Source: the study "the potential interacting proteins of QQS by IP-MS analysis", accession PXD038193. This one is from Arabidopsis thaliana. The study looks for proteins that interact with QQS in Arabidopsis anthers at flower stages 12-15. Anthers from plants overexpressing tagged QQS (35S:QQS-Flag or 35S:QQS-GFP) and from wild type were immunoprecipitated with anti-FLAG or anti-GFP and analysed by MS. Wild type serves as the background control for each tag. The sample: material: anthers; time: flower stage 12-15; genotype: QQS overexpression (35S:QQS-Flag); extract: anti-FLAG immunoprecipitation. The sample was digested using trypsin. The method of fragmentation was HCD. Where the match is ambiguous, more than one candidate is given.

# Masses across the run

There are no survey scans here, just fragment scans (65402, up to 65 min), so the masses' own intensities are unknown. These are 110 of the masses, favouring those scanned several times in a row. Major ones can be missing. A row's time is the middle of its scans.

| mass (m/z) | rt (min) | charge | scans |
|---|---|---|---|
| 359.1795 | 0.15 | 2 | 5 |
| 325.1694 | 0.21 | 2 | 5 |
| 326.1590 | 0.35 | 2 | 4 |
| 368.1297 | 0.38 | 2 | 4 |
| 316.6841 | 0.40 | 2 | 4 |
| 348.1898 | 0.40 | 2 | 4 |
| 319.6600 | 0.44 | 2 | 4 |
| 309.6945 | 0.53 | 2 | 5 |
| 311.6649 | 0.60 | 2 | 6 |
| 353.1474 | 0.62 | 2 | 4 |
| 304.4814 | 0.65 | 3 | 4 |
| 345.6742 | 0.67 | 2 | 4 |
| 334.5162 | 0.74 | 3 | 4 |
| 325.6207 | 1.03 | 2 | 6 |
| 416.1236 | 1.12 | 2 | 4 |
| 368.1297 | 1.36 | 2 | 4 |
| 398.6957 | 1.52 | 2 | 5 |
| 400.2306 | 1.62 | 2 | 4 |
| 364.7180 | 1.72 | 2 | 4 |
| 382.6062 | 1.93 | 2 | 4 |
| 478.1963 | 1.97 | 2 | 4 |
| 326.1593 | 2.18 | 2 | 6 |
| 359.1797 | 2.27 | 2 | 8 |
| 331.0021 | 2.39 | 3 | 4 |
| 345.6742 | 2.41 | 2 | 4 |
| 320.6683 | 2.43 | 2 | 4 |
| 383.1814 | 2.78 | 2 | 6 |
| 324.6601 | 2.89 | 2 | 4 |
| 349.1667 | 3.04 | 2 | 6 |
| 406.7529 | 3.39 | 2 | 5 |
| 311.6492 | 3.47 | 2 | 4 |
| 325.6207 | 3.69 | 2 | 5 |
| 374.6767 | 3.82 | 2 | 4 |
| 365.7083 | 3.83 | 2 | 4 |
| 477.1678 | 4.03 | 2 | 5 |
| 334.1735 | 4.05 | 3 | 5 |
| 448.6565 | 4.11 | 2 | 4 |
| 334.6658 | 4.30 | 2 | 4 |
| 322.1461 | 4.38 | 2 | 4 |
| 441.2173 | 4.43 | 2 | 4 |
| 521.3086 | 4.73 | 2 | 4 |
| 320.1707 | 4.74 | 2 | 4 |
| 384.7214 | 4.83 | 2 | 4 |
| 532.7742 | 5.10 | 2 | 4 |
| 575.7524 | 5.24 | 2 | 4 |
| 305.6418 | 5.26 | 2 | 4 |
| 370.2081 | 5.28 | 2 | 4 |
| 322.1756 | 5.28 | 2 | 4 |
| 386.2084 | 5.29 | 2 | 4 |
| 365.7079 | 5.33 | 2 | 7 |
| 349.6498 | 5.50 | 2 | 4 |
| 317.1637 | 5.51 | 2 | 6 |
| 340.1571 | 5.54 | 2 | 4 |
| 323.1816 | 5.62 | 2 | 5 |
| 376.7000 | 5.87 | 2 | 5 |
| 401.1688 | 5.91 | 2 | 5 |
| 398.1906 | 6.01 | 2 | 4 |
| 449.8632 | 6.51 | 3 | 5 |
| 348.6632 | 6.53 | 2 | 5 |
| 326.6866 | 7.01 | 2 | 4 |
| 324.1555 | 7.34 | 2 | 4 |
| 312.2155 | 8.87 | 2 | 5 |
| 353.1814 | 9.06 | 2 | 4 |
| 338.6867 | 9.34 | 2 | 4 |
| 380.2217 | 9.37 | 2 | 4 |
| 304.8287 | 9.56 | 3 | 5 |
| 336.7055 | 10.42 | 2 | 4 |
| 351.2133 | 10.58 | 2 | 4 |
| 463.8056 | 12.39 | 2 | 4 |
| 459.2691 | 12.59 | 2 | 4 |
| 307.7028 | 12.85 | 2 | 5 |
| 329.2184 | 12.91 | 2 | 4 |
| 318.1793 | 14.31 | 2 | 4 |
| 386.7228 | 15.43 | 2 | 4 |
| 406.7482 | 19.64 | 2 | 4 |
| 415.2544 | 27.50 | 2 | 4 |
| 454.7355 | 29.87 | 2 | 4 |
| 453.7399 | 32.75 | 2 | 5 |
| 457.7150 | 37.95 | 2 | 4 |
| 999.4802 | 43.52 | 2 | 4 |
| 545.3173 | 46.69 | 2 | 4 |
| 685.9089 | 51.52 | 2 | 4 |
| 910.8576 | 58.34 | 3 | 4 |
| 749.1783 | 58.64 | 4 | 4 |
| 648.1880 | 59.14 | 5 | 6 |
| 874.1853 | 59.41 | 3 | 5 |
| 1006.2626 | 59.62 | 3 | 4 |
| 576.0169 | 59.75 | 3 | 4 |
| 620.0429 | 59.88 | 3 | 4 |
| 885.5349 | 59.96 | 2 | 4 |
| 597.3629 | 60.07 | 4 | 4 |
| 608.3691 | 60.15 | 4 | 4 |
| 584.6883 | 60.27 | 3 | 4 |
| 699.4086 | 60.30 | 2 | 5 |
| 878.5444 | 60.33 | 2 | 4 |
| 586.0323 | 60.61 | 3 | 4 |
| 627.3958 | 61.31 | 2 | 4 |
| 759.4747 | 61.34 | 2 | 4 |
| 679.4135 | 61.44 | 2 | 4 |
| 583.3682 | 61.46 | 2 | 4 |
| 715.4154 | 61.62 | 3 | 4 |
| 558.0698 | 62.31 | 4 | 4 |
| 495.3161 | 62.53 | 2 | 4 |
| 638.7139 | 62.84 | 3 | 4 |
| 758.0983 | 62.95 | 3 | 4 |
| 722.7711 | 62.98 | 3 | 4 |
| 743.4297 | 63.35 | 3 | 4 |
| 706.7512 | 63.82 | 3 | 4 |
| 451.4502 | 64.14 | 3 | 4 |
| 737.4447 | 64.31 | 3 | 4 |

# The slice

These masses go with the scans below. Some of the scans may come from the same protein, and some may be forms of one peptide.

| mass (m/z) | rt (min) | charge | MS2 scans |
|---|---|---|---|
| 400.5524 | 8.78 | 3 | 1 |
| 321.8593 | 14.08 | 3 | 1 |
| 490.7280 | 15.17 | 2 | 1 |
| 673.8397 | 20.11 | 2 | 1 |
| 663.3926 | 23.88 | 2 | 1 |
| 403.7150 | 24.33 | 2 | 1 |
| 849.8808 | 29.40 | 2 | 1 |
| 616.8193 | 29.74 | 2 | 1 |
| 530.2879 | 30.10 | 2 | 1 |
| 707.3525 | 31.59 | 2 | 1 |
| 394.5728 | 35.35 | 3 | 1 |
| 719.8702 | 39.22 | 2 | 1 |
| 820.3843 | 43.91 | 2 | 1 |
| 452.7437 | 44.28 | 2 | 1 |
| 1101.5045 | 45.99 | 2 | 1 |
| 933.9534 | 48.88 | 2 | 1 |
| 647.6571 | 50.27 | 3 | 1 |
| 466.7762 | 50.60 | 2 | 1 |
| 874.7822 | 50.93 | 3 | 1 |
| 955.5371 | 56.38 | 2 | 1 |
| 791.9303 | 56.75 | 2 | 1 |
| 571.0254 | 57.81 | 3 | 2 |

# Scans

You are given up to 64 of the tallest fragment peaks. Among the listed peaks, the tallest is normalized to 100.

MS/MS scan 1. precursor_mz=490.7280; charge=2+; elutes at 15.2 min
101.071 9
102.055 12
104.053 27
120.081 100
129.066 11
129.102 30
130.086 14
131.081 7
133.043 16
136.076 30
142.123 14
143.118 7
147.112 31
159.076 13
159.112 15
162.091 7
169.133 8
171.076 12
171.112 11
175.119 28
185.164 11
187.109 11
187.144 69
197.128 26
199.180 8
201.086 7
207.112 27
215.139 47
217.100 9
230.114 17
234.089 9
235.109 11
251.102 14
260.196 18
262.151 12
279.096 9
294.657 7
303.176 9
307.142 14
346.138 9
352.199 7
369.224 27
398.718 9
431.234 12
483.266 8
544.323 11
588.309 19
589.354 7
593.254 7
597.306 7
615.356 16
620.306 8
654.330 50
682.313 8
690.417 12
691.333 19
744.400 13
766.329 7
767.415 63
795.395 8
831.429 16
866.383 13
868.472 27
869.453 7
Identified fragments: 147.11 [y1 +K] | 307.14 [y2 +C(+57.02)] | 620.31 [y5 +EAL] | 159.08 [b2 +TG] | 129.10 [y1-H2O] | 130.09 [y1-NH3] | 131.08 [a2] | 102.06 [imm(E)] | 104.05 [imm(M)] | 133.04 [imm(C(cam))]
Sequences that fit: {"TGMAEALC(+57.02)K": "90%"}
From: Imidazole glycerol phosphate synthase hisHF, chloroplastic (HISN4, Q9SZ30)
Probable second peptide in the scan: FSEALQAGR (2+, m/z 489.75): 175.12 [y1] | 235.11 [b2] | 303.18 [y3] | 431.23 [y4] | 615.36 [y6] | 744.40 [y7] | 831.43 [y8]

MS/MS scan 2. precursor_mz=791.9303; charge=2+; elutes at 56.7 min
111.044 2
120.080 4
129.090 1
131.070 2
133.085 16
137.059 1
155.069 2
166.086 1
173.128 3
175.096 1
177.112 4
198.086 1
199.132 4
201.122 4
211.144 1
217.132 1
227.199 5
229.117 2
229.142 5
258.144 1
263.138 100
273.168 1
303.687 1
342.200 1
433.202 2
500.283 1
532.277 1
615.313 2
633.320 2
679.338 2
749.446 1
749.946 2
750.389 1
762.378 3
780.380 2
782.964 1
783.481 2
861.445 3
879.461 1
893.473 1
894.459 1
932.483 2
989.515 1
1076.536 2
Identified fragments: 166.09 [y1 +F] | 263.14 [y2 +P] | 201.12 [b2 +TV] | 258.14 [b3 +G] | 633.32 [b6 +FLD] | 879.46 [b8 +FV] | 500.28 [b5-H2O] | 615.31 [b6-H2O] | 762.38 [b7-H2O] | 861.45 [b8-H2O] | 932.48 [b9-H2O] | 1076.54 [b11-H2O] | 173.13 [a2] | 211.14 [int. IP] | 229.12 [int. LD] | 120.08 [imm(F)]
Sequences that fit: {"TVGFLDFVAGSLIPF": "99%"}
From: Glutathione S-transferase U5 (GSTU5, P46421)

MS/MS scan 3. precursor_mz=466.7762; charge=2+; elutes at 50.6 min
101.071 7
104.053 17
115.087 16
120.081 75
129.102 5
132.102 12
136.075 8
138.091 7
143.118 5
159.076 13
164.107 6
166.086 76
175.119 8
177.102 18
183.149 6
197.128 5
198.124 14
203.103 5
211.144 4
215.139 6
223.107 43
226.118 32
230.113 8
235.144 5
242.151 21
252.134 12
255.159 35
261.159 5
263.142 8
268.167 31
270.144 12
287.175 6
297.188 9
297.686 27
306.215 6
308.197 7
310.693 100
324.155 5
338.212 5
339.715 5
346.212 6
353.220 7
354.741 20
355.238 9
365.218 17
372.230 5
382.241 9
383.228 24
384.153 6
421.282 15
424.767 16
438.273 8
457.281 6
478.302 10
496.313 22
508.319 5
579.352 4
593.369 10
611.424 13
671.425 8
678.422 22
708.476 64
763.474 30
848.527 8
Identified fragments: 166.09 [y1 +F] | 223.11 [y2 +G] | 324.16 [y3 +T] | 211.14 [b2 +IP] | 383.23 [b4 +AT] | 496.31 [b5 +I] | 365.22 [b4-H2O] | 478.30 [b5-H2O] | 183.15 [a2] | 252.13 [int. PAT-H2O] | 270.14 [int. PAT] | 120.08 [imm(F)]
Sequences that fit: {"IPATIITGF": "99%"}
From: CobW C-terminal domain-containing protein (At1g80480, A0A654ESB2)

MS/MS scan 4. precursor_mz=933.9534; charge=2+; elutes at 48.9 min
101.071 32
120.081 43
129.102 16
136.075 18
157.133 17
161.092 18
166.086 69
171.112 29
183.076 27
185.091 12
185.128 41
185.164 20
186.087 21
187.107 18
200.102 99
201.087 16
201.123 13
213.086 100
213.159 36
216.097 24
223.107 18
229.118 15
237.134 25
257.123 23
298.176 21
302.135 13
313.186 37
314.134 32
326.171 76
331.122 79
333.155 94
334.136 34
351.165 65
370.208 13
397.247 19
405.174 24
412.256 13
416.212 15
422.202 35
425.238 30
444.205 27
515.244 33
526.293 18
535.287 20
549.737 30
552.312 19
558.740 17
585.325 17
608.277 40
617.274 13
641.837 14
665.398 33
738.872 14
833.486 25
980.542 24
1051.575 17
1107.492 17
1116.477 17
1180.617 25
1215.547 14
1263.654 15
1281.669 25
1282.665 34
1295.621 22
Identified fragments: 166.09 [y1 +F] | 223.11 [y2 +G] | 351.17 [y3 +Q] | 422.20 [y4 +A] | 535.29 [y5 +L] | 1180.62 [y12] | 216.10 [b2 +TN] | 331.12 [b3 +D] | 444.21 [b4 +L] | 515.24 [b5 +A] | 333.16 [y3-H2O] | 334.14 [y3-NH3] | 405.17 [y4-NH3] | 1116.48 [b12-H2O] | 1215.55 [b13-H2O] | 416.21 [a4] | 257.12 [int. AQG] | 313.19 [int. LAQ] | 370.21 [int. LAQG] | 412.26 [int. VLAQ] | 101.07 [imm(Q)] | 120.08 [imm(F)]
Sequences that fit: {"TNDLAGDGTTTSVVLAQGF": "99%"}
From: Chaperonin 60 subunit beta 1, chloroplastic (CPN60B1, P21240) (or a close relative)

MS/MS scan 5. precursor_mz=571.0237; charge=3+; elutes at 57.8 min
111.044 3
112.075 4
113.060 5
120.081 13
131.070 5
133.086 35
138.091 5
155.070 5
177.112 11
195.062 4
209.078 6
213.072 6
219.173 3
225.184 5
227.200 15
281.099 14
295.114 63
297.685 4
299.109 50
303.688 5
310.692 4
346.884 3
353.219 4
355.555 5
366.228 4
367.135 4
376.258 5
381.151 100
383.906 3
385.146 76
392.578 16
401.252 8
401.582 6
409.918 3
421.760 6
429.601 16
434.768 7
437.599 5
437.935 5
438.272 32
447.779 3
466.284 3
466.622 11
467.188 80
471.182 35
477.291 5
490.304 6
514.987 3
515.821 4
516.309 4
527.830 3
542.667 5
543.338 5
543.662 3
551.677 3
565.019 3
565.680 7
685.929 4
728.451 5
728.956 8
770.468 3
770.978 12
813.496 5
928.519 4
Identified fragments: none
Sequences that fit: no reliable match

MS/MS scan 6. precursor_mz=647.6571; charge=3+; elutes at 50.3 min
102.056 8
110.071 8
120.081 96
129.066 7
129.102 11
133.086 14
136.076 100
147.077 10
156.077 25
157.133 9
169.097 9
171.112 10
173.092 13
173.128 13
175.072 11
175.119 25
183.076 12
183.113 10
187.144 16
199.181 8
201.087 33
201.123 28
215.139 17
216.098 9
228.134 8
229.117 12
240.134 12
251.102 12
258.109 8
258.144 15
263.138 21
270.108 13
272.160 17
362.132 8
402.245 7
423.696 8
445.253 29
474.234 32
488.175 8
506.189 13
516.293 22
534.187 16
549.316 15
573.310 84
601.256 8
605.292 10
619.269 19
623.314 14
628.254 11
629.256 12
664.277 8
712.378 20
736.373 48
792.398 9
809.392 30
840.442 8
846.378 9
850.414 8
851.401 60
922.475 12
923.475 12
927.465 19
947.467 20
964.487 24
Identified fragments: 175.12 [y1 +R] | 445.25 [y4 +GNV] | 516.29 [y5 +A] | 573.31 [y6 +G] | 736.37 [y7 +Y] | 851.40 [y8 +D] | 964.49 [y9 +L] | 927.47 [y18^2] | 175.07 [b2 +SS] | 664.28 [b7] | 947.47 [y9-NH3] | 474.23 [y9-NH3^2] | 258.11 [b3-H2O] | 846.38 [b9-H2O] | 147.08 [a2] | 129.07 [int. GA] | 173.13 [int. VT-CO] | 183.11 [int. VT-H2O] | 187.14 [int. TL-CO] | 201.12 [int. VT] | 215.14 [int. TL] | 229.12 [int. LD] | 136.08 [imm(Y)]
Sequences that fit: {"SSTSDSVVTLLDYGAGNVR": "99%"}
From: Imidazole glycerol phosphate synthase hisHF, chloroplastic (HISN4, Q9SZ30)

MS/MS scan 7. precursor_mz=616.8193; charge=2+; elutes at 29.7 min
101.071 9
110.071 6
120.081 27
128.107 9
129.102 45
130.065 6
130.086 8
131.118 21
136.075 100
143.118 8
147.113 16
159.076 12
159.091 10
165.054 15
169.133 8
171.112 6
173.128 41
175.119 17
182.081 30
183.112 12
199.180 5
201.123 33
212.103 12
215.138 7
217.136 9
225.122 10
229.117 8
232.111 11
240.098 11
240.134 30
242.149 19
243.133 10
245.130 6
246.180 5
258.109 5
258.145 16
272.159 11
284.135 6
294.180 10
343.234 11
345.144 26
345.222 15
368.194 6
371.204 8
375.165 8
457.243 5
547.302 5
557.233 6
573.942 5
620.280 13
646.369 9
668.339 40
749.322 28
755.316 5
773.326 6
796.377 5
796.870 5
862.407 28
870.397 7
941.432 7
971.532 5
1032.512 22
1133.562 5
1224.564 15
Identified fragments: 175.12 [y1 +R] | 345.22 [y3 +GI] | 620.28 [y5 +C(+57.02)D] | 749.32 [y6 +E] | 375.17 [y6^2] | 862.41 [y7 +L] | 1032.51 [y9 +GL] | 1133.56 [y10 +T] | 201.12 [b2 +VT] | 258.15 [b3 +G] | 183.11 [b2-H2O] | 240.13 [b3-H2O] | 870.40 [b8-H2O] | 173.13 [a2] | 272.16 [int. TGL]
Sequences that fit: {"VTGLLEC(+57.02)DGIR": "99%"}
From: Septum site-determining protein minD homolog, chloroplastic (MIND1, Q9MBA2)
Probable second peptide in the scan: IQQEKPWASDPNYFK (3+, m/z 617.64): 147.11 [y1] | 242.15 [b2] | 294.18 [y2] | 457.24 [y3] | 668.34 [y5] | 941.43 [y8] | 1224.56 [y10]

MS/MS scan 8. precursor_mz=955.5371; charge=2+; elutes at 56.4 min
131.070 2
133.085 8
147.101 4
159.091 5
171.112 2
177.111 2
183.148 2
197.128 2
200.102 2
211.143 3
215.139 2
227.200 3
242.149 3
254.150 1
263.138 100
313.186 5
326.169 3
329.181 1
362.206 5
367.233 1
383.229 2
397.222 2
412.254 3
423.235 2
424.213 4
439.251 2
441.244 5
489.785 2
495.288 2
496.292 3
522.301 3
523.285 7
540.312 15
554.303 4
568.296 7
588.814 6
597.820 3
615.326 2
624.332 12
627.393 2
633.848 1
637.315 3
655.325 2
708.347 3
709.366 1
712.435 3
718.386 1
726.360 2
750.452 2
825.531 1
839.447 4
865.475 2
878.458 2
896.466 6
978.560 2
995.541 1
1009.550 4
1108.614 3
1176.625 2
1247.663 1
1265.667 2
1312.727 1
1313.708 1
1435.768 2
Identified fragments: 263.14 [y2 +PF] | 362.21 [y3 +V] | 200.10 [b2 +QA] | 313.19 [b3 +L] | 441.24 [b4 +Q] | 540.31 [b5 +V] | 750.45 [b7 +PL] | 865.48 [b8 +D] | 978.56 [b9 +L] | 1265.67 [b12 +ESA] | 1435.77 [b14 +LG] | 423.24 [b4-H2O] | 424.21 [b4-NH3] | 522.30 [b5-H2O] | 523.29 [b5-NH3] | 1176.63 [b11-H2O] | 1247.66 [b12-H2O] | 171.11 [int. LG] | 183.15 [int. PL-CO] | 197.13 [int. VP] | 211.14 [int. PL] | 242.15 [int. LQ] | 326.17 [int. PLD] | 329.18 [int. SALG] | 367.23 [int. GLVP] | 412.25 [int. ALQV] | 439.25 [int. PLDL] | 568.30 [int. PLDLE] | 655.33 [int. PLDLES]
Sequences that fit: {"QALQVPLDLESALGLVPF": "99%"}
From: Tocopherol cyclase, chloroplastic (VTE1, Q94FY7)

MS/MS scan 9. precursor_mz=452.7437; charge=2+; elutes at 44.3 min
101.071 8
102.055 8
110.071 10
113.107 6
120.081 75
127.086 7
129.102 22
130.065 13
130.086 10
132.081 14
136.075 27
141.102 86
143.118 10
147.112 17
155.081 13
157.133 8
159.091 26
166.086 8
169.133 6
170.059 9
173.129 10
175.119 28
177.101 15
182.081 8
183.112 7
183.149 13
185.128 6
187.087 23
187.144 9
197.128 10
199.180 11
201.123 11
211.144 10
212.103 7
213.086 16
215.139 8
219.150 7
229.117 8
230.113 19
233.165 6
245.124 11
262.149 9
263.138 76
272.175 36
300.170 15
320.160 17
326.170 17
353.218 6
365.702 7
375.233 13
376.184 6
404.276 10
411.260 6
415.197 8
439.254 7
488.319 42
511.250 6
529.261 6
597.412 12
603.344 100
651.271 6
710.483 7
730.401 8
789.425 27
Identified fragments: 166.09 [y1 +F] | 263.14 [y2 +P] | 320.16 [y3 +G] | 213.09 [b2-H2O] | 326.17 [b3-H2O] | 439.25 [b4-H2O] | 102.06 [a1] | 212.10 [int. GGP] | 120.08 [imm(F)]
Sequences that fit: {"ETLIAGGPF": "55%", "something else": "45%"}
From: 1-deoxy-D-xylulose 5-phosphate reductoisomerase, chloroplastic (DXR, Q9XFS9), if the peptide is right

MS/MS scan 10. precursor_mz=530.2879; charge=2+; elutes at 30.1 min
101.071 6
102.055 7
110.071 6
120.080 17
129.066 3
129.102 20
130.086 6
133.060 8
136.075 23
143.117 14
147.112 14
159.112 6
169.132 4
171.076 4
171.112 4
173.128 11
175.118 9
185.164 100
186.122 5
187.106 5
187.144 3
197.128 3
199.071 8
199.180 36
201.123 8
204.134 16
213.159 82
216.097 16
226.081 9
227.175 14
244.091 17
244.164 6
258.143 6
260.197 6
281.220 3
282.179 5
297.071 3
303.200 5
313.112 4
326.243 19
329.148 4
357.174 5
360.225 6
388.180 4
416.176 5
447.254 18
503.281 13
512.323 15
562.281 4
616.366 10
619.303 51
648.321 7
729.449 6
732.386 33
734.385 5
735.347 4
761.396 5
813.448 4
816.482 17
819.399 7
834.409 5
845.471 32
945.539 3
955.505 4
Identified fragments: 147.11 [y1 +K] | 260.20 [y2 +L] | 503.28 [y4 +NE] | 616.37 [y5 +I] | 729.45 [y6 +L] | 816.48 [y7 +S] | 244.09 [b2 +NE] | 129.10 [y1-H2O] | 130.09 [y1-NH3] | 226.08 [b2-H2O] | 313.11 [b3-H2O] | 216.10 [a2] | 102.06 [imm(E)]
Sequences that fit: {"NESLINELK": "99%"}
From: 1-deoxy-D-xylulose 5-phosphate reductoisomerase, chloroplastic (DXR, Q9XFS9)

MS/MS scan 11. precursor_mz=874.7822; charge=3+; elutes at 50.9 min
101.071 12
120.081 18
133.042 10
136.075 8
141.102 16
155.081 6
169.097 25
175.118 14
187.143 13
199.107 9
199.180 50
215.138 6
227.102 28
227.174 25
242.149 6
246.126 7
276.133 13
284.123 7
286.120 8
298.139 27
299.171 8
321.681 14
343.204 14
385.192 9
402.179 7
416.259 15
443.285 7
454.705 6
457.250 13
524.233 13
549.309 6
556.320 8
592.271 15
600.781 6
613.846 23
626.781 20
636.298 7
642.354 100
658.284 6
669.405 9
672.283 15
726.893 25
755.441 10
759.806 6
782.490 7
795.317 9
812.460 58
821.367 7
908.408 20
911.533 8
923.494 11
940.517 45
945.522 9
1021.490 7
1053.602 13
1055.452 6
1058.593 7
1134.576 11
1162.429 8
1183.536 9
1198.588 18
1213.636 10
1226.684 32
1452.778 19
Identified fragments: 175.12 [y1 +R] | 416.26 [y4 +GAL] | 642.35 [y6 +PE] | 321.68 [y6^2] | 755.44 [y7 +L] | 812.46 [y8 +G] | 940.52 [y9 +Q] | 1053.60 [y10 +I] | 1213.64 [y11 +C(+57.02)] | 1198.59 [y22^2] | 227.17 [b2 +IL] | 1021.49 [b10] | 1134.58 [b11 +I] | 923.49 [y9-NH3] | 199.18 [a2] | 141.10 [int. PA-CO] | 169.10 [int. PA] | 199.11 [int. PE-CO] | 227.10 [int. PE] | 242.15 [int. IQ] | 276.13 [int. FQ] | 284.12 [int. PAD] | 299.17 [int. IQG] | 402.18 [int. QC(+57.02)I] | 101.07 [imm(Q)] | 120.08 [imm(F)] | 133.04 [imm(C(cam))]
Sequences that fit: {"ILPADSEHSAIFQC(+57.02)IQGLPEGALR": "90%"}
From: 1-deoxy-D-xylulose 5-phosphate reductoisomerase, chloroplastic (DXR, Q9XFS9)

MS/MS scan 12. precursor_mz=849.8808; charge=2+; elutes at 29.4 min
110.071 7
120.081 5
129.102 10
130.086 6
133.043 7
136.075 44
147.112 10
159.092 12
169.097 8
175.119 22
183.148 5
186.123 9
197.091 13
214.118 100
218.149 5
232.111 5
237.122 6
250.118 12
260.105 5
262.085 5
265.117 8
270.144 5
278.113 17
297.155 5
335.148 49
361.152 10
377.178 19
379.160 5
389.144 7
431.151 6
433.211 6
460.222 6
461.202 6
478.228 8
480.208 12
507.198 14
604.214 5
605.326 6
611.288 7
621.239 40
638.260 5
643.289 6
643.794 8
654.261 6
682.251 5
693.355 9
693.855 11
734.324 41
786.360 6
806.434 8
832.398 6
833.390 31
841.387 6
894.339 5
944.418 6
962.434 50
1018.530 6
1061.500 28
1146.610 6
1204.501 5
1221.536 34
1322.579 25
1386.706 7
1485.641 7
Identified fragments: 175.12 [y1 +R] | 335.15 [y2 +C(+57.02)] | 507.20 [y4 +GD] | 621.24 [y5 +N] | 734.32 [y6 +I] | 833.39 [y7 +V] | 962.43 [y8 +E] | 1061.50 [y9 +V] | 1221.54 [y10 +C(+57.02)] | 1322.58 [y11 +T] | 1485.64 [y12 +Y] | 214.12 [b2 +VN] | 377.18 [b3 +Y] | 478.23 [b4 +T] | 638.26 [b5 +C(+57.02)] | 604.21 [y5-NH3] | 944.42 [y8-H2O] | 1204.50 [y10-NH3] | 197.09 [b2-NH3] | 460.22 [b4-H2O] | 461.20 [b4-NH3] | 186.12 [a2] | 232.11 [int. C(+57.02)V-CO] | 237.12 [int. YT-CO] | 250.12 [int. NY-CO] | 260.11 [int. C(+57.02)V] | 262.09 [int. TC(+57.02)] | 265.12 [int. YT] | 278.11 [int. NY] | 361.15 [int. TC(+57.02)V] | 379.16 [int. NYT] | 133.04 [imm(C(cam))] | 136.08 [imm(Y)]
Sequences that fit: {"VNYTC(+57.02)VEVINGDC(+57.02)R": "99%"}
From: Septum site-determining protein minD homolog, chloroplastic (MIND1, Q9MBA2)

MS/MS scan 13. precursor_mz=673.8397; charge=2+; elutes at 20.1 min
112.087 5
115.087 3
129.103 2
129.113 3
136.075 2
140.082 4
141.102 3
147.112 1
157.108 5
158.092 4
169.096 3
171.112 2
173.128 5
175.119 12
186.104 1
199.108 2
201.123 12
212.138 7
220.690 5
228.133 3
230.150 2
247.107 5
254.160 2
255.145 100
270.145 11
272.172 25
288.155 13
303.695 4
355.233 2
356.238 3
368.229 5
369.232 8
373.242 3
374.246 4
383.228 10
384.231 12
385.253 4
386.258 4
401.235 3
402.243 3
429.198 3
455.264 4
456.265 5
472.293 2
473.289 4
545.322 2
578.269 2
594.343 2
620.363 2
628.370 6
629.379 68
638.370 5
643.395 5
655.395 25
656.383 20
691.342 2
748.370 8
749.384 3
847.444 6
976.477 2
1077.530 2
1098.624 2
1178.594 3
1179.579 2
Identified fragments: 175.12 [y1 +R] | 578.27 [y5] | 691.34 [y6 +L] | 748.37 [y7 +G] | 847.44 [y8 +V] | 976.48 [y9 +E] | 1077.53 [y10 +T] | 1178.59 [y11 +T] | 169.10 [b2 +AP] | 270.15 [b3 +T] | 157.11 [y1-H2O] | 158.09 [y1-NH3] | 141.10 [a2] | 112.09 [imm(R-NH3)] | 129.11 [imm(R)]
Sequences that fit: {"APTTEVGLATAC(+57.02)R": "90%"}
From: Tocopherol cyclase, chloroplastic (VTE1, Q94FY7)

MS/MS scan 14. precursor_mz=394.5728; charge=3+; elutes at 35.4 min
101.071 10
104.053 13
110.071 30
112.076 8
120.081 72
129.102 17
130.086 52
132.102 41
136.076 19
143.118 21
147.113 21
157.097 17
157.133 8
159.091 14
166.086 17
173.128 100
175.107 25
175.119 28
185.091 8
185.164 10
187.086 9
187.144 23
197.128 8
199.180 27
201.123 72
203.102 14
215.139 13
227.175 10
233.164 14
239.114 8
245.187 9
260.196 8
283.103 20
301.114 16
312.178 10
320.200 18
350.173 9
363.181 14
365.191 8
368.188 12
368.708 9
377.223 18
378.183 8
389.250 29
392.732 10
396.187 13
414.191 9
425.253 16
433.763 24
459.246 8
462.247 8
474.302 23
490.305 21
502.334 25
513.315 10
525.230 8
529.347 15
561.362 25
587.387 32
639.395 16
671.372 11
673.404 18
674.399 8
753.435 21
Identified fragments: 175.12 [y1 +R] | 389.25 [y3 +LT] | 502.33 [y4 +I] | 639.40 [y5 +H] | 320.20 [y5^2] | 753.44 [y6 +N] | 377.22 [y6^2] | 433.76 [y7^2 +L] | 490.31 [y8^2 +L] | 203.10 [b2 +TT] | 368.71 [y6-NH3^2] | 425.25 [y7-NH3^2] | 185.09 [b2-H2O] | 175.11 [a2] | 365.19 [int. LNH] | 110.07 [imm(H)]
Sequences that fit: {"TTLLNHILTR": "99%"}
From: CobW C-terminal domain-containing protein (At1g80480, A0A654ESB2)

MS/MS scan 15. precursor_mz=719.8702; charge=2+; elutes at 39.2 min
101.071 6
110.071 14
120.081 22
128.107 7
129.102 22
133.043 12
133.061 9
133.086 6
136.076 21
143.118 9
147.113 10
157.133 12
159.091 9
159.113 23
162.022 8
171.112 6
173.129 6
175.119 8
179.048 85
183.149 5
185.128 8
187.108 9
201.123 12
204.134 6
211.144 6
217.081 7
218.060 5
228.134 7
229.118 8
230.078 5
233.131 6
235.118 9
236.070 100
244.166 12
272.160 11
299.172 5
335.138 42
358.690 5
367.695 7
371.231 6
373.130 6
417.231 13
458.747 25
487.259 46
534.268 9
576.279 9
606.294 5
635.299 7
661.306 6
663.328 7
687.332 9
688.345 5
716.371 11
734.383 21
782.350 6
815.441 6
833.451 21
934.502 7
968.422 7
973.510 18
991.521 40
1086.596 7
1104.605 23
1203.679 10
Identified fragments: 179.05 [y1 +C(+57.02)] | 236.07 [y2 +G] | 335.14 [y3 +V] | 606.29 [y6 +TGI] | 235.12 [b2 +HP] | 534.27 [b5 +EAV] | 734.38 [b7 +TV] | 367.70 [b7^2] | 833.45 [b8 +V] | 417.23 [b8^2] | 934.50 [b9 +T] | 991.52 [b10 +G] | 1104.61 [b11 +I] | 1203.68 [b12 +V] | 218.06 [y2-H2O] | 716.37 [b7-H2O] | 358.69 [b7-H2O^2] | 815.44 [b8-H2O] | 458.75 [b9-H2O^2] | 973.51 [b10-H2O] | 487.26 [b10-H2O^2] | 1086.60 [b11-H2O] | 143.12 [int. AV-CO] | 171.11 [int. AV] | 173.13 [int. VT-CO] | 201.12 [int. VT] | 272.16 [int. AVT] | 371.23 [int. AVTV] | 110.07 [imm(H)] | 133.04 [imm(C(cam))]
Sequences that fit: {"HPEAVTVVTGIVGC(+57.02)": "99%"}
From: 1-deoxy-D-xylulose 5-phosphate reductoisomerase, chloroplastic (DXR, Q9XFS9)

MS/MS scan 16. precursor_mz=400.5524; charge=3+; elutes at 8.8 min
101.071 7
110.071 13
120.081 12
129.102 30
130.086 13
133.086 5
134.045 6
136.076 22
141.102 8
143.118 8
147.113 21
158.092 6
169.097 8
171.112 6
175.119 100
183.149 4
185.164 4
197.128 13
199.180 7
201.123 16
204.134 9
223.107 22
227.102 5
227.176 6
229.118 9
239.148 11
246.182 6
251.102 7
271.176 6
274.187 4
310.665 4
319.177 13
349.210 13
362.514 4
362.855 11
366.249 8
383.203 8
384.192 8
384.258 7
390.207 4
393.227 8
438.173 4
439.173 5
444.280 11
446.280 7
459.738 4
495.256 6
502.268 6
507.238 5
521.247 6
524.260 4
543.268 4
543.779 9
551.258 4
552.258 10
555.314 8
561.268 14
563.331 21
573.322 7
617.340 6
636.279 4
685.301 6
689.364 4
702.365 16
Identified fragments: 147.11 [y1 +K] | 204.13 [y2 +G] | 561.27 [y5 +PME] | 689.36 [y6 +K] | 459.74 [y8^2 +TQ] | 495.26 [y9^2 +A] | 543.78 [y10^2 +P] | 362.86 [y10^3] | 129.10 [y1-H2O] | 130.09 [y1-NH3] | 183.15 [a2] | 101.07 [imm(Q)]
Sequences that fit: {"LPATQKPMEGK": "90%"}
From: Imidazole glycerol phosphate synthase hisHF, chloroplastic (HISN4, Q9SZ30)

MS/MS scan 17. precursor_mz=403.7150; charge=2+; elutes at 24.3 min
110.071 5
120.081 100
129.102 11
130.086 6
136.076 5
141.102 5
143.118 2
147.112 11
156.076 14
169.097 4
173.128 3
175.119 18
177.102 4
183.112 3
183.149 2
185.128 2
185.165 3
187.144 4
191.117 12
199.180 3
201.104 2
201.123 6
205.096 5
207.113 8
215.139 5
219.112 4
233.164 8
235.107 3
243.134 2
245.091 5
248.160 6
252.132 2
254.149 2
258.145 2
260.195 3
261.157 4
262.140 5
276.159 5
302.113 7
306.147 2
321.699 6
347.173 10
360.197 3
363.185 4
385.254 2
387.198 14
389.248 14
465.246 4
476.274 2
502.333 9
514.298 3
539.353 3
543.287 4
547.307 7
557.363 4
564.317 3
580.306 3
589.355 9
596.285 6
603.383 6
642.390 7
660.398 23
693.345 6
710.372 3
Identified fragments: 147.11 [y1 +K] | 261.16 [y3 +GG] | 465.25 [y5 +GF] | 596.29 [y6 +M] | 693.35 [y7 +P] | 347.17 [y7^2] | 129.10 [y1-H2O] | 130.09 [y1-NH3] | 183.15 [a2] | 120.08 [imm(F)]
Sequences that fit: {"LPMGFGGK": "95%"}
From: Septum site-determining protein minD homolog, chloroplastic (MIND1, Q9MBA2)

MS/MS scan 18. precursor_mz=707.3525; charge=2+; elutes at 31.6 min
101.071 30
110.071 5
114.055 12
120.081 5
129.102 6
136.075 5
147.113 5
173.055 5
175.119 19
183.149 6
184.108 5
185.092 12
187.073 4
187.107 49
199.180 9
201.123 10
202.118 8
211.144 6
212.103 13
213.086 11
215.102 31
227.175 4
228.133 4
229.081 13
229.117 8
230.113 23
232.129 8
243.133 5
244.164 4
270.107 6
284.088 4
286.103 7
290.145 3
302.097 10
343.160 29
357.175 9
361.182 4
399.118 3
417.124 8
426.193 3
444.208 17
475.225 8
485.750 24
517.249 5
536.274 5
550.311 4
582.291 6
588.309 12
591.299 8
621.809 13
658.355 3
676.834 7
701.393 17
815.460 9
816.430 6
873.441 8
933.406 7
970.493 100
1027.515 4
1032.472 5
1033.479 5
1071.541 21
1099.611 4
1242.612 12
Identified fragments: 175.12 [y1 +R] | 290.15 [y2 +D] | 361.18 [y3 +A] | 475.23 [y4 +N] | 588.31 [y5 +L] | 701.39 [y6 +I] | 873.44 [y8 +GD] | 970.49 [y9 +P] | 485.75 [y9^2] | 1071.54 [y10 +T] | 536.27 [y10^2] | 215.10 [b2 +DV] | 343.16 [b3 +Q] | 444.21 [b4 +T] | 591.30 [y11-H2O^2] | 426.19 [b4-H2O] | 187.11 [a2] | 173.06 [int. GD] | 199.18 [int. IL-CO] | 201.12 [int. DI-CO] | 202.12 [int. QT-CO] | 212.10 [int. QT-H2O] | 227.18 [int. IL] | 228.13 [int. VQ] | 229.12 [int. DI] | 230.11 [int. QT] | 270.11 [int. PGD] | 101.07 [imm(Q)]
Sequences that fit: {"DVQTPGDILNADR": "99%"}
From: Imidazole glycerol phosphate synthase hisHF, chloroplastic (HISN4, Q9SZ30)

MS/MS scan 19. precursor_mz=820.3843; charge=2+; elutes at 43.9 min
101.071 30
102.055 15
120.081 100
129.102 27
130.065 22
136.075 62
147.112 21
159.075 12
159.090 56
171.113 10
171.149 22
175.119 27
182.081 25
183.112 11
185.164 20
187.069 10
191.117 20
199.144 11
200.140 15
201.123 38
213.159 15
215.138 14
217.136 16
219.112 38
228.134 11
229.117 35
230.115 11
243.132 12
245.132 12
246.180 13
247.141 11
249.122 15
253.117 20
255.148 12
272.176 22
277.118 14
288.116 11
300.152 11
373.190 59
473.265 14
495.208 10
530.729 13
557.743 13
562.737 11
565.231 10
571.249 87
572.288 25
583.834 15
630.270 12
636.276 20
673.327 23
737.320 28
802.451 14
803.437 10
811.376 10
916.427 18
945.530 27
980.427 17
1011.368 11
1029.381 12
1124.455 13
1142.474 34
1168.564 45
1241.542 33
Identified fragments: none
Sequences that fit: none found

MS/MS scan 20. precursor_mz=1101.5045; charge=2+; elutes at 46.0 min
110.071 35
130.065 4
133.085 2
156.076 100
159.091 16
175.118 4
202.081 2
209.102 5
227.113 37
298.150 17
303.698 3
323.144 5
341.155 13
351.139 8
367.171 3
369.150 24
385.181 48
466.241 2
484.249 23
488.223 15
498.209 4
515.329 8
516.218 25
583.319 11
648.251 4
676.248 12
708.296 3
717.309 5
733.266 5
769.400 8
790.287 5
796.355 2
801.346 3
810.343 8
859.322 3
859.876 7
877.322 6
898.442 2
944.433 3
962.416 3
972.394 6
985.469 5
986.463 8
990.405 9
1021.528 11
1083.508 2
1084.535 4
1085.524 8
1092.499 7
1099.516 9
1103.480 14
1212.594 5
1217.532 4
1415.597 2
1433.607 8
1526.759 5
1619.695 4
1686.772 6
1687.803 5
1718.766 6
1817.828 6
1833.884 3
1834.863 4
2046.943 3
Identified fragments: none
Sequences that fit: no peptide assigned

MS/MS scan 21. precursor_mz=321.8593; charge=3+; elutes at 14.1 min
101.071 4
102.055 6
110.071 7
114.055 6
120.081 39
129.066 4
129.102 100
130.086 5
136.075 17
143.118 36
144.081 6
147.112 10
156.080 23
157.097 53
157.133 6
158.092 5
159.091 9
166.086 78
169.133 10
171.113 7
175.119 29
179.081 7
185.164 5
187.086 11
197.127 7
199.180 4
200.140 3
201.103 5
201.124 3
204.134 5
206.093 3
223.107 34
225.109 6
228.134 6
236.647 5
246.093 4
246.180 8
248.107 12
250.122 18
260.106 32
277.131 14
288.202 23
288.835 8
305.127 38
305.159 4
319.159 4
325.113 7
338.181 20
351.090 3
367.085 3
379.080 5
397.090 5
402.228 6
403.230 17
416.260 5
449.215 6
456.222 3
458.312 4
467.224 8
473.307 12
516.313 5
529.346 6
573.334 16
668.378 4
Identified fragments: 147.11 [y1 +K] | 204.13 [y2 +G] | 319.16 [y3 +N(+0.98)] | 456.22 [y4 +H] | 668.38 [y6 +LV] | 288.84 [y8^3 +PV] | 197.13 [b2 +VP] | 129.10 [y1-H2O] | 130.09 [y1-NH3] | 169.13 [a2] | 110.07 [imm(H)]
Sequences that fit: {"VPVLVHN(+0.98)GK": "70%", "something else": "30%"}
From: Glutathione S-transferase U5 (GSTU5, P46421) (or a close relative), if the peptide is right

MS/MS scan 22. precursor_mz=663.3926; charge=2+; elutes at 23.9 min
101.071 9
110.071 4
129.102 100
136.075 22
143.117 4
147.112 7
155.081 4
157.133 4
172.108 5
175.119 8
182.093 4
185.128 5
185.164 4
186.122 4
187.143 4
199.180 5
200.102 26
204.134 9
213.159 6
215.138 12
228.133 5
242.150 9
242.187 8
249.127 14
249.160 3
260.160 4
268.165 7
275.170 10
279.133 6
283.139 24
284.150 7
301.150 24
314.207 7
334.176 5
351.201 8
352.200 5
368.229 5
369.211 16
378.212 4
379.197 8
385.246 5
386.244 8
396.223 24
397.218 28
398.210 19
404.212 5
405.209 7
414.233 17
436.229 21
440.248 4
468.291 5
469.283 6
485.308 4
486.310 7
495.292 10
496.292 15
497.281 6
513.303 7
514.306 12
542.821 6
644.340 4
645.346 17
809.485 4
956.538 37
Identified fragments: 147.11 [y1 +K] | 204.13 [y2 +G] | 275.17 [y3 +A] | 404.21 [y4 +E] | 956.54 [y10] | 542.82 [y11^2 +K] | 242.15 [b3 +AGL] | 809.49 [b9] | 129.10 [y1-H2O] | 186.12 [y2-H2O] | 101.07 [a2]
Sequences that fit: {"AGLKPTVAAIEAGK": "90%"}
From: 1-deoxy-D-xylulose 5-phosphate reductoisomerase, chloroplastic (DXR, Q9XFS9)

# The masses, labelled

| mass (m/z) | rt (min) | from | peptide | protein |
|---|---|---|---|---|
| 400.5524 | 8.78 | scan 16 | LPATQKPMEGK | HISN4 |
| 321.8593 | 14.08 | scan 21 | VPVLVHN(+0.98)GK (uncertain) | GSTU5 (or a close relative), if the peptide is right |
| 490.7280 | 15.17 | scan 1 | TGMAEALC(+57.02)K | HISN4 |
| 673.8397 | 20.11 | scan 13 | APTTEVGLATAC(+57.02)R | VTE1 |
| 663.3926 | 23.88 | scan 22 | AGLKPTVAAIEAGK | DXR |
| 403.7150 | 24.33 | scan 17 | LPMGFGGK | MIND1 |
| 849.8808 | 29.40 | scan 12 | VNYTC(+57.02)VEVINGDC(+57.02)R | MIND1 |
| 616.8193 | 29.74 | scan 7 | VTGLLEC(+57.02)DGIR | MIND1 |
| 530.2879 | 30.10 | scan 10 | NESLINELK | DXR |
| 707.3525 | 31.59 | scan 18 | DVQTPGDILNADR | HISN4 |
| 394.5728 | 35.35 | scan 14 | TTLLNHILTR | CobW C-terminal domain-containing protein (A0A654ESB2) |
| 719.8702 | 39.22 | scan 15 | HPEAVTVVTGIVGC(+57.02) | DXR |
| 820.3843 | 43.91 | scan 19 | unassigned | - |
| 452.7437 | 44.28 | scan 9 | ETLIAGGPF (uncertain) | DXR, if the peptide is right |
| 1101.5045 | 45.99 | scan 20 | unassigned | - |
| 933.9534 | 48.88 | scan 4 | TNDLAGDGTTTSVVLAQGF | CPN60B1 (or a close relative) |
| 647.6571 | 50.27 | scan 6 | SSTSDSVVTLLDYGAGNVR | HISN4 |
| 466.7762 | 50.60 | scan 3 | IPATIITGF | CobW C-terminal domain-containing protein (A0A654ESB2) |
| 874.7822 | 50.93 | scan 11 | ILPADSEHSAIFQC(+57.02)IQGLPEGALR | DXR |
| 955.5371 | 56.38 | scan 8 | QALQVPLDLESALGLVPF | VTE1 |
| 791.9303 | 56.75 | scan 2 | TVGFLDFVAGSLIPF | GSTU5 |
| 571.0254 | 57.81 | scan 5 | unassigned | - |

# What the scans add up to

- Scans 1, 6, 16 and 18: 4 peptides of Imidazole glycerol phosphate synthase hisHF, chloroplastic (HISN4, Q9SZ30). These scans cover residues 57-75, 90-102, 121-129 and 266-276 of its 592 residues.
- Scans 3 and 14: 2 peptides of CobW C-terminal domain-containing protein (At1g80480, A0A654ESB2). These scans cover residues 89-97 and 103-112 of its 444 residues.
- Scans 7, 12 and 17: 3 peptides of Septum site-determining protein minD homolog, chloroplastic (MIND1, Q9MBA2). These scans cover residues 112-125, 151-158 and 217-227 of its 326 residues.
- Scans 8 and 13: 2 peptides of Tocopherol cyclase, chloroplastic (VTE1, Q94FY7). These scans cover residues 395-407 and 465-482 of its 488 residues.
- Scans 10, 11, 15 and 22: 4 peptides of 1-deoxy-D-xylulose 5-phosphate reductoisomerase, chloroplastic (DXR, Q9XFS9). These scans cover residues 137-145, 170-197 and 225-248 of its 477 residues. Scan 9 may belong here too.